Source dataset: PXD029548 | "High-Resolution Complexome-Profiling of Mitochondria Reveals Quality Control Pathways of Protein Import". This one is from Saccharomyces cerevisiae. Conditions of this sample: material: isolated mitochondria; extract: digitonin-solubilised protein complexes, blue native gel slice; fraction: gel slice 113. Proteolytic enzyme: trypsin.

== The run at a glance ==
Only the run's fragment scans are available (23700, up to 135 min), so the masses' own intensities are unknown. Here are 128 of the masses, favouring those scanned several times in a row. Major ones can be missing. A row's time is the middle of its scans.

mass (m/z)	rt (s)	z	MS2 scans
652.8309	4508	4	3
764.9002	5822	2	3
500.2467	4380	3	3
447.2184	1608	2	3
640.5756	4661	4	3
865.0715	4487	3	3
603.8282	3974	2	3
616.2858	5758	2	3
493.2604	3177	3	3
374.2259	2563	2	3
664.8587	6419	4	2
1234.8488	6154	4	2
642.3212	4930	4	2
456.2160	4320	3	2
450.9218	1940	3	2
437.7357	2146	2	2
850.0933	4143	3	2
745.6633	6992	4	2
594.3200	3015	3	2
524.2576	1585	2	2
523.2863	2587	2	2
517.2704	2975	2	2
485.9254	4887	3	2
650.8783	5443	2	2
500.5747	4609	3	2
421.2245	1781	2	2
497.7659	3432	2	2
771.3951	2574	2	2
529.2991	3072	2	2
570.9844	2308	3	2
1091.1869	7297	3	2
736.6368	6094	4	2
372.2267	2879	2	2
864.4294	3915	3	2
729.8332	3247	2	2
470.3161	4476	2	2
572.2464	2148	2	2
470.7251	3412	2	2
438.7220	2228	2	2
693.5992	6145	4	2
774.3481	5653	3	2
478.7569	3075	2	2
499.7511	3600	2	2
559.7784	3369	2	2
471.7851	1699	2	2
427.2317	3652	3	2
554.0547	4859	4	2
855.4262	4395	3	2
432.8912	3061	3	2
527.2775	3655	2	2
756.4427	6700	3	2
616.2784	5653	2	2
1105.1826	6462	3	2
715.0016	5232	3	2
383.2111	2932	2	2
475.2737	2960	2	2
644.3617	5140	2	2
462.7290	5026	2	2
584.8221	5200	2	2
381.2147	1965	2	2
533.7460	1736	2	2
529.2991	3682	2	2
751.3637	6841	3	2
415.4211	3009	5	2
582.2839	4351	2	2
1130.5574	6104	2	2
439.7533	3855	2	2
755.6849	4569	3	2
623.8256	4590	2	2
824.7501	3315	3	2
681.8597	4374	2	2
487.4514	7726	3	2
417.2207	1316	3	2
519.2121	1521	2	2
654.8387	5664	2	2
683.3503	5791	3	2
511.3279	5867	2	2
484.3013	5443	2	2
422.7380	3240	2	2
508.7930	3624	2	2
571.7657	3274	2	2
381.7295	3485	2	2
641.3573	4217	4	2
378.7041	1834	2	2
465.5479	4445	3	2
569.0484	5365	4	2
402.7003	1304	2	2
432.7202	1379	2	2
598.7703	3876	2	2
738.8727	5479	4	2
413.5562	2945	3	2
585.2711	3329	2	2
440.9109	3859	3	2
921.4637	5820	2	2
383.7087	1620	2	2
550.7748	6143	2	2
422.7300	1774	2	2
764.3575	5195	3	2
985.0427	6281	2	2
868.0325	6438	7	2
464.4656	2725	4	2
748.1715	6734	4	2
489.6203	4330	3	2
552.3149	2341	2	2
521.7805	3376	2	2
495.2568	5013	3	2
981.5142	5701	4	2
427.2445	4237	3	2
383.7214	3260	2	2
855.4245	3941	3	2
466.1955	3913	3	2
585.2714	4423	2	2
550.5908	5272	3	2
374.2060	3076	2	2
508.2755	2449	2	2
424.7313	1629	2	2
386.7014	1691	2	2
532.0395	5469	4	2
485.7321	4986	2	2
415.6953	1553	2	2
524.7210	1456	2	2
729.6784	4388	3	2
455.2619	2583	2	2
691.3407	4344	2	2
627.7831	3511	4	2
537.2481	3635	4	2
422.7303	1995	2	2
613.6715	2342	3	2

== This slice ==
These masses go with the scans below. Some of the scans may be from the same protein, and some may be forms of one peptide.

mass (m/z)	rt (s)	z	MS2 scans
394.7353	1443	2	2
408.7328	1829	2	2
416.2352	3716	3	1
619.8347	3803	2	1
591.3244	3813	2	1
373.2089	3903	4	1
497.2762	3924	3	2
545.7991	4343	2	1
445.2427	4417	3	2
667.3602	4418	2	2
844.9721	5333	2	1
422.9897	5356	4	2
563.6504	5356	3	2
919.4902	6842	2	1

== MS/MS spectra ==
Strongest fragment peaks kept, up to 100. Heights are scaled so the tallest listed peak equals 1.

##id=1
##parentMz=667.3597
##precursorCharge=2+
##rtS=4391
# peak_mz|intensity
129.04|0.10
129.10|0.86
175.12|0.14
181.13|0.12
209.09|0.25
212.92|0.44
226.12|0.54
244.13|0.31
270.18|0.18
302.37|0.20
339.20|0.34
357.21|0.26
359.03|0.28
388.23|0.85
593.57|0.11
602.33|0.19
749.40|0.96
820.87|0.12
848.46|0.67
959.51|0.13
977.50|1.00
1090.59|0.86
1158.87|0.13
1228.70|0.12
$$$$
Peak identities: y1+ (175.12) | y4+ (388.23) | y6+ (602.33) | y7+ (749.40) | y8+ (848.46) | y9+ (977.50) | y10+ (1090.59) | b2+ (244.13) | b3+ (357.21) | y9-H2O+ (959.51) | b2-H2O+ (226.12) | b3-H2O+ (339.20)
Proposed sequence: DKLEVFVDGGVR
Probability correct: 0.99

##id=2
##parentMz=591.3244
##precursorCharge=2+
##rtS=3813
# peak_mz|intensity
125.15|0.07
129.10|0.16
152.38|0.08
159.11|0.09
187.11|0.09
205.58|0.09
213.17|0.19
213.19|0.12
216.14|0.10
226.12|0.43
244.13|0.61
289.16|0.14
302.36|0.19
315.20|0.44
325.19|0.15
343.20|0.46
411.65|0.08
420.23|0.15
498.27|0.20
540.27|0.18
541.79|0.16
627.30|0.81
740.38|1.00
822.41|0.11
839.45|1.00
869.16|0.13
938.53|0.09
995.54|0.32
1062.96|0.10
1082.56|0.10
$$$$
Peak identities: y3+ (289.16) | y5+ (540.27) | y6+ (627.30) | y7+ (740.38) | y8+ (839.45) | y8++ (420.23) | y9+ (938.53) | y10+ (995.54) | y10++ (498.27) | y11+ (1082.56) | y11++ (541.79) | b2+ (187.11) | b3+ (244.13) | b4+ (343.20) | y8-NH3+ (822.41) | b3-H2O+ (226.12) | b4-H2O+ (325.19) | a2+ (159.11) | a3+ (216.14) | a4+ (315.20)
Proposed sequence: VSGVVLSNHGGR
Probability correct: 0.99

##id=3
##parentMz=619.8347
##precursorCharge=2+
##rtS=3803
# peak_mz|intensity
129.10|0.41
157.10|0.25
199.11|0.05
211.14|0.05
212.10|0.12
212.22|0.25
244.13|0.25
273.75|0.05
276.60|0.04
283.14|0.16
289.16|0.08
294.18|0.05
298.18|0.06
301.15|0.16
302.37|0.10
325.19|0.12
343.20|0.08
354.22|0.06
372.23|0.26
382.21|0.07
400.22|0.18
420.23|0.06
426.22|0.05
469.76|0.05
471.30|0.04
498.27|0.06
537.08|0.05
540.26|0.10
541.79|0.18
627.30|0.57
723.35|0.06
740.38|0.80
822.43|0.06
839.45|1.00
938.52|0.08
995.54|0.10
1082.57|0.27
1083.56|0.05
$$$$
Against scan 2, the neutral mass is about 57.02 Da heavier. The peaks in common include scan 2's y7+, y8+, y8++, y9+, y10+, y10++, y11+ and y11++. Shifted by that mass: scan 2's b2+ to 244.13 (b3+ here), b3+ to 301.15 (b4+ here), b4+ to 400.22 (b5+ here).
Peak identities: y3+ (289.16) | y4+ (426.22) | y5+ (540.26) | y6+ (627.30) | y7+ (740.38) | y8+ (839.45) | y8++ (420.23) | y9+ (938.52) | y9++ (469.76) | y10+ (995.54) | y10++ (498.27) | y11+ (1082.57) | y11++ (541.79) | b2+ (157.10) | b3+ (244.13) | b4+ (301.15) | b5+ (400.22) | y7-NH3+ (723.35) | y8-NH3+ (822.43) | b4-H2O+ (283.14) | b5-H2O+ (382.21) | a2+ (129.10) | a5+ (372.23) | int(VSGV) (343.20)
Proposed sequence: GVSGVVLSNHGGR
Probability correct: 0.99

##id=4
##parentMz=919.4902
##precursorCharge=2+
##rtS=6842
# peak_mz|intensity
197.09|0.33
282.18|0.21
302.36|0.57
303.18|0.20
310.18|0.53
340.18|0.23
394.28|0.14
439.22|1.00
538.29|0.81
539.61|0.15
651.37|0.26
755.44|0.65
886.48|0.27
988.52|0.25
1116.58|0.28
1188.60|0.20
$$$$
Peak identities: y2+ (303.18) | y6+ (755.44) | y7+ (886.48) | y9+ (1116.58) | b2+ (197.09) | b3+ (310.18) | b4+ (439.22) | b5+ (538.29) | b6+ (651.37) | a3+ (282.18)
Proposed sequence: (fo)-APIEVLAETMPILEQR
Probability correct: 0.90

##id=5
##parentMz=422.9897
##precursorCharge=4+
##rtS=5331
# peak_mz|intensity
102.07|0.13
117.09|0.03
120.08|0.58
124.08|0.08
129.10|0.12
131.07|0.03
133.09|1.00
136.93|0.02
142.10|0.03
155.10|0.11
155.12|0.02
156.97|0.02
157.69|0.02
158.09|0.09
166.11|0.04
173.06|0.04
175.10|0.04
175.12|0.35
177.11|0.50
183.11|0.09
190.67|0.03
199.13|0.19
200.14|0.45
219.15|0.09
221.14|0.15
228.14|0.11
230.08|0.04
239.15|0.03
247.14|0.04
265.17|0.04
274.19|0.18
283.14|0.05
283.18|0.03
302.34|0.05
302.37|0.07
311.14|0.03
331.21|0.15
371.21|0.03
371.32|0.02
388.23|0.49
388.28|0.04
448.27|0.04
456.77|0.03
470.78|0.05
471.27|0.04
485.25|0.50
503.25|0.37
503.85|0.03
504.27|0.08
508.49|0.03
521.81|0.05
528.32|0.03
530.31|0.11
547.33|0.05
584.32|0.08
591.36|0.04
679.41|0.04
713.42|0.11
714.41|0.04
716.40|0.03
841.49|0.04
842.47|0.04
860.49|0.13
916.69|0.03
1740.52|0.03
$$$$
Peak identities: y1+ (175.12) | y2+ (274.19) | y3+ (331.21) | y3++ (166.11) | y4+ (388.23) | y5+ (503.25) | b2+ (228.14) | b8++ (470.78) | y1-NH3+ (158.09) | y4-NH3+ (371.21) | y5-H2O+ (485.25) | y6-H2O+ (584.32) | a2+ (200.14) | int(DG) (173.06) | int(VF-CO) (219.15) | int(DGG) (230.08) | int(VF) (247.14) | F immonium (120.08)
Proposed sequence: NLKDKLEVFVDGGVR
Probability correct: 0.99

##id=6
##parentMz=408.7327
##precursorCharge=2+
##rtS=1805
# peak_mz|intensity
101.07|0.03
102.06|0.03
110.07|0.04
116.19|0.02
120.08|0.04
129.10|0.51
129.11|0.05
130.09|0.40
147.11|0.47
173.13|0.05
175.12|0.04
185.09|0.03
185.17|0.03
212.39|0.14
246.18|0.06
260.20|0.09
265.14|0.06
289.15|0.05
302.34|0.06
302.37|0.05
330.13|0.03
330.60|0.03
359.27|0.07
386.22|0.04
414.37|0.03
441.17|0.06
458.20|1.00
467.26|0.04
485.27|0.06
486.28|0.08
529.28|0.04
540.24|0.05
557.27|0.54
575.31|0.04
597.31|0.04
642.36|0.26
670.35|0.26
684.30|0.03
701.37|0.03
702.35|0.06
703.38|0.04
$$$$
Peak identities: y1+ (147.11) | y2+ (260.20) | y3+ (359.27) | b4+ (458.20) | b5+ (557.27) | b6+ (670.35) | y1-H2O+ (129.10) | y1-NH3+ (130.09) | b4-NH3+ (441.17) | b5-NH3+ (540.24) | a5+ (529.28) | a6+ (642.36) | R immonium (129.11)
Proposed sequence: (fo)-RGTDVLK
Probability correct: 0.65
Runners-up: RGT(fo)DVLK, probability 0.15
The peaks do not settle the modification site.

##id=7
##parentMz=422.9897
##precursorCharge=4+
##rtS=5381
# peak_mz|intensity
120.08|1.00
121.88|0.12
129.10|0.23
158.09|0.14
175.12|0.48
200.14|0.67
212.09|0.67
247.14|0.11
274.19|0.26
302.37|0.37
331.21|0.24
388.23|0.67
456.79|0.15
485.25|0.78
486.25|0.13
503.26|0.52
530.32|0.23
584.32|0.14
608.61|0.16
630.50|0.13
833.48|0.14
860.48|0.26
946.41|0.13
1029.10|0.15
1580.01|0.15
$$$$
The same precursor as scan 5. The peaks in common include that scan's y1+, y2+, y3+, y4+ and y5+.
Peak identities: y1+ (175.12) | y2+ (274.19) | y3+ (331.21) | y4+ (388.23) | y5+ (503.26) | y1-NH3+ (158.09) | y5-H2O+ (485.25) | y6-H2O+ (584.32) | a2+ (200.14) | F immonium (120.08)
Proposed sequence: NLKDKLEVFVDGGVR
Probability correct: 0.90

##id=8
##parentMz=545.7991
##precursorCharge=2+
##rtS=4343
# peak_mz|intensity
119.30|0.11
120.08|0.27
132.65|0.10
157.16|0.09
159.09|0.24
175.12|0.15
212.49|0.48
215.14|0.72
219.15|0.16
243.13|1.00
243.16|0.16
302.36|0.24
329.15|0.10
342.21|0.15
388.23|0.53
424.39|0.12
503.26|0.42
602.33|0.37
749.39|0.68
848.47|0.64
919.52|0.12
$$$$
Against scan 1, the neutral mass is about 243.12 Da lighter. The peaks in common include scan 1's y1+, y4+, y6+, y7+ and y8+.
Peak identities: y1+ (175.12) | y4+ (388.23) | y5+ (503.26) | y6+ (602.33) | y7+ (749.39) | y8+ (848.47) | b2+ (243.13) | b3+ (342.21) | a2+ (215.14) | int(VDGG) (329.15) | F immonium (120.08)
Proposed sequence: LEVFVDGGVR
Probability correct: 0.99

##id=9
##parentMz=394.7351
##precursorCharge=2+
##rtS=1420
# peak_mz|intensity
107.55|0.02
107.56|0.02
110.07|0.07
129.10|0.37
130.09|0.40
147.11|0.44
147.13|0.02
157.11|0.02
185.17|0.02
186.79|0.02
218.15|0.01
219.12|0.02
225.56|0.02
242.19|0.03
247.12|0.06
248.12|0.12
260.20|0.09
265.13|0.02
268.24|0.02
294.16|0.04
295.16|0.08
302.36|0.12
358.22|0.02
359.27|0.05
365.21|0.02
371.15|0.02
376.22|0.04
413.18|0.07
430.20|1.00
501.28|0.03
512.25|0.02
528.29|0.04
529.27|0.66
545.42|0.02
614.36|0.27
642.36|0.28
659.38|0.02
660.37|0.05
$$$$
Peak identities: y1+ (147.11) | y2+ (260.20) | y3+ (359.27) | b4+ (430.20) | b5+ (529.27) | b6+ (642.36) | y1-H2O+ (129.10) | y1-NH3+ (130.09) | y2-H2O+ (242.19) | b4-NH3+ (413.18) | b5-NH3+ (512.25) | a5+ (501.28) | a6+ (614.36)
Proposed sequence: RGTDVLK
Probability correct: 0.60

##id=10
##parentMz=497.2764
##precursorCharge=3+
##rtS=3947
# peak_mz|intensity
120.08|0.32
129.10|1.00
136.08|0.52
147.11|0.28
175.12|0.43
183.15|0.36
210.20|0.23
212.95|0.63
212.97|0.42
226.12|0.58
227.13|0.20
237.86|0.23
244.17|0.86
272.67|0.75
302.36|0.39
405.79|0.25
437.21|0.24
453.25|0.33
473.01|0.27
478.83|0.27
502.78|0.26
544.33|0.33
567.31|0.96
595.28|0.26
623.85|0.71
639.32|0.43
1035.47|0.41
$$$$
Peak identities: y1+ (175.12) | y5+ (544.33) | y5++ (272.67) | y8++ (453.25) | y9++ (502.78) | y10++ (567.31) | y11++ (623.85) | b2-H2O+ (226.12) | F immonium (120.08)
Proposed sequence: DKLEVFVDGGVRR
Probability correct: 0.99

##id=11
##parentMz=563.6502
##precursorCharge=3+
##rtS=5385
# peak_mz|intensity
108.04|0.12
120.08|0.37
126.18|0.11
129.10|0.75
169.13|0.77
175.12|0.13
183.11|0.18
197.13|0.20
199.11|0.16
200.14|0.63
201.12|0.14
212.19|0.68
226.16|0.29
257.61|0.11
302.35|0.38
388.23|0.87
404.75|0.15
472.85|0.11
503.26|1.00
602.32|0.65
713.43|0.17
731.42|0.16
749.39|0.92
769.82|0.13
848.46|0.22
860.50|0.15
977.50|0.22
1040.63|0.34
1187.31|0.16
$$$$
Same neutral mass as scan 5, in a different charge state. Recurring here: scan 5's y1+, y4+ and y5+.
Peak identities: y1+ (175.12) | y4+ (388.23) | y5+ (503.26) | y6+ (602.32) | y7+ (749.39) | y8+ (848.46) | y9+ (977.50) | a2+ (200.14) | F immonium (120.08)
Proposed sequence: NLKDKLEVFVDGGVR
Probability correct: 0.99

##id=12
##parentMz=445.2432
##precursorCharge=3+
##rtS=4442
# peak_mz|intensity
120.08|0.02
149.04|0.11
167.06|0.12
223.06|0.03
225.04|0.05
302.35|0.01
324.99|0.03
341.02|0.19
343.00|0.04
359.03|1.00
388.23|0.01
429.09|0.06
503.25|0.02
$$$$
Peak identities: y4+ (388.23) | y5+ (503.25) | F immonium (120.08)
Proposed sequence: DKLEVFVDGGVR
Probability correct: 0.60

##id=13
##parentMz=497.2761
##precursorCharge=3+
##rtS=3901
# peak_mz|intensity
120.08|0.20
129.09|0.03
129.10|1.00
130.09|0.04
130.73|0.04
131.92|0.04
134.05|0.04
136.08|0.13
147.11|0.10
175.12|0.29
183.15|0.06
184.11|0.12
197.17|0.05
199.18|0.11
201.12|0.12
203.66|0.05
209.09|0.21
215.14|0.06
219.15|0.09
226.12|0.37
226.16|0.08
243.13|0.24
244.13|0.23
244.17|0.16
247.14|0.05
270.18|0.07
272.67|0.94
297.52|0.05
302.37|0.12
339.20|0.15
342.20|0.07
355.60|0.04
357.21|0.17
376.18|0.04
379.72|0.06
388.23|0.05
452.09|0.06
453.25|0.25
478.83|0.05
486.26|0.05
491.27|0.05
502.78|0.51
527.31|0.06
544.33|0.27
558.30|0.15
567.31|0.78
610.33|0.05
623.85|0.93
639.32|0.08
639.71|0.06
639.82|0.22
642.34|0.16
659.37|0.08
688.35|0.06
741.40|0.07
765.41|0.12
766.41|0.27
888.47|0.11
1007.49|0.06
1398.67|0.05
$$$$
Same precursor as scan 10. Recurring here: that scan's y1+, y5+, y5++, y8++, y9++, y10++ and y11++.
Peak identities: y1+ (175.12) | y5+ (544.33) | y5++ (272.67) | y6+ (659.37) | y7++ (379.72) | y8++ (453.25) | y9++ (502.78) | y10++ (567.31) | y11++ (623.85) | b2+ (244.13) | b3+ (357.21) | b4+ (486.26) | y5-NH3+ (527.31) | y6-NH3+ (642.34) | y7-NH3+ (741.40) | y8-NH3+ (888.47) | y10-H2O++ (558.30) | b2-H2O+ (226.12) | b3-H2O+ (339.20) | prec-H2O+++ (491.27) | int(LE-CO) (215.14) | int(VF-CO) (219.15) | int(LE) (243.13) | int(VF) (247.14) | int(LEV) (342.20) | F immonium (120.08)
Proposed sequence: DKLEVFVDGGVRR
Probability correct: 0.99

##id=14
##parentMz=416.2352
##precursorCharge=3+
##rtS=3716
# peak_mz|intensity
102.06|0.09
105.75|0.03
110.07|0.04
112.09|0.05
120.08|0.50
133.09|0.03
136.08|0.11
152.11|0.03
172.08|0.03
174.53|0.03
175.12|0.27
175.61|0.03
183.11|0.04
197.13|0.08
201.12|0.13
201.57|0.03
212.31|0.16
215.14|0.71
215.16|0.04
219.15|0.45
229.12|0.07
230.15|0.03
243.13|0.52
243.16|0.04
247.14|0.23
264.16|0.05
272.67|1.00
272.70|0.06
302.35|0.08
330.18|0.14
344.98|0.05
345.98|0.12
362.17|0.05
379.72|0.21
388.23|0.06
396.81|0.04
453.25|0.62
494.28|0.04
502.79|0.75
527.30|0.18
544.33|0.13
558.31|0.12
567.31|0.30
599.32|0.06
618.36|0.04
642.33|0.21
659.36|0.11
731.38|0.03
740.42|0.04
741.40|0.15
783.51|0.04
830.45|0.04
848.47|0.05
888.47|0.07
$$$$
Compared with scan 8, this peptide measures about 156.10 Da heavier. Shared peaks include scan 8's b2+ and y1+. Moved by the same mass: scan 8's y4+ to 544.33 (y5+ here), y5+ to 659.36 (y6+ here).
Peak identities: y1+ (175.12) | y5+ (544.33) | y5++ (272.67) | y6+ (659.36) | y6++ (330.18) | y7++ (379.72) | y8++ (453.25) | y9++ (502.79) | y10++ (567.31) | b2+ (243.13) | y5-NH3+ (527.30) | y5-NH3++ (264.16) | y6-NH3+ (642.33) | y7-H2O+ (740.42) | y7-NH3+ (741.40) | y8-NH3+ (888.47) | y9-NH3++ (494.28) | y10-H2O++ (558.31) | a2+ (215.14) | int(EV-CO) (201.12) | int(VF-CO) (219.15) | int(EV) (229.12) | int(VF) (247.14) | int(FVD) (362.17) | E immonium (102.06) | R-NH3 immonium (112.09) | F immonium (120.08)
Proposed sequence: LEVFVDGGVRR
Probability correct: 0.99

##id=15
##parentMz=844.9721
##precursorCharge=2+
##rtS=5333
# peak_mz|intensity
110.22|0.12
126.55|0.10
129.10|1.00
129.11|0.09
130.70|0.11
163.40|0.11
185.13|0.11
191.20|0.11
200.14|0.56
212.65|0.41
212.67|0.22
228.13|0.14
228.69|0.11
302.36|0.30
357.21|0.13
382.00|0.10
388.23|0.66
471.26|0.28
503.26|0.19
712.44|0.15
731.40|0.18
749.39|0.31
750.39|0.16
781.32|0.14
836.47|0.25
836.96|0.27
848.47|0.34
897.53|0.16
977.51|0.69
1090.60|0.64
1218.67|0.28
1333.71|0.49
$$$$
Same neutral mass as scan 5, in a different charge state and at about the same time. Recurring here: that scan's b2+, y4+ and y5+.
Peak identities: y4+ (388.23) | y5+ (503.26) | y7+ (749.39) | y8+ (848.47) | y9+ (977.51) | y10+ (1090.60) | y11+ (1218.67) | y12+ (1333.71) | y13++ (731.40) | b2+ (228.13) | b4+ (471.26) | b6+ (712.44) | a2+ (200.14) | prec-NH3++ (836.47) | int(LKD) (357.21)
Proposed sequence: NLKDKLEVFVDGGVR
Probability correct: 0.99

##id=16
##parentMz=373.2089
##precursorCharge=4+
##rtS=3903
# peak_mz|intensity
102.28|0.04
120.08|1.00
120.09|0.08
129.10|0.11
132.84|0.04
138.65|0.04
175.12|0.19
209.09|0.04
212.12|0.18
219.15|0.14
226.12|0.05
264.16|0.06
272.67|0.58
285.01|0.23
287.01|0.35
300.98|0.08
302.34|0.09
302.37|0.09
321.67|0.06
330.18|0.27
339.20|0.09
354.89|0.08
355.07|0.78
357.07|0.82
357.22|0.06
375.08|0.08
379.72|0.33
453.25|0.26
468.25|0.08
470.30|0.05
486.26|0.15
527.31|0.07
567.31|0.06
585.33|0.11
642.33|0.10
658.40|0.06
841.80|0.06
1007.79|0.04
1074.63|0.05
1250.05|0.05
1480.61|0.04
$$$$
The same neutral mass as scan 13, in a different charge state and at about the same time. The peaks in common include scan 13's b3+, b4+, y1+, y5++, y7++, y8++ and y10++.
Peak identities: y1+ (175.12) | y5++ (272.67) | y6++ (330.18) | y7++ (379.72) | y8++ (453.25) | y10++ (567.31) | b3+ (357.22) | b4+ (486.26) | b5+ (585.33) | y5-NH3+ (527.31) | y5-NH3++ (264.16) | y6-NH3+ (642.33) | y6-NH3++ (321.67) | b2-H2O+ (226.12) | b3-H2O+ (339.20) | b4-H2O+ (468.25) | int(KLEV) (470.30) | F immonium (120.08)
Proposed sequence: DKLEVFVDGGVRR
Probability correct: 0.99

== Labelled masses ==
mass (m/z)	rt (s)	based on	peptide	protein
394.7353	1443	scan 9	RGTDVLK (uncertain)	CYB2, if the peptide is right
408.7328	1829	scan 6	(fo)-RGTDVLK (uncertain)	CYB2, if the peptide is right
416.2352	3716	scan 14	LEVFVDGGVRR	CYB2
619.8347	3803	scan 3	GVSGVVLSNHGGR	CYB2
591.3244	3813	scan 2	VSGVVLSNHGGR	CYB2
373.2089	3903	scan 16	DKLEVFVDGGVRR	CYB2
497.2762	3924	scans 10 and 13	DKLEVFVDGGVRR	CYB2
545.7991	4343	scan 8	LEVFVDGGVR	CYB2
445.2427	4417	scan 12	DKLEVFVDGGVR (uncertain)	CYB2, if the peptide is right
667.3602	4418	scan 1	DKLEVFVDGGVR	CYB2
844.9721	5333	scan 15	NLKDKLEVFVDGGVR	CYB2
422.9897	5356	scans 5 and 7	NLKDKLEVFVDGGVR	CYB2
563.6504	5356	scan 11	NLKDKLEVFVDGGVR	CYB2
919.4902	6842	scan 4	(fo)-APIEVLAETMPILEQR	CYB2

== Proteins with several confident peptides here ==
- Scans 1, 2, 3, 4, 5, 7, 8, 10, 11, 13, 14, 15 and 16: 8 peptides of L-lactate dehydrogenase (cytochrome) (CYB2, P00175). These scans cover residues 444-456 and 463-494 of its 591 residues. Scans 6, 9 and 12 may belong here too.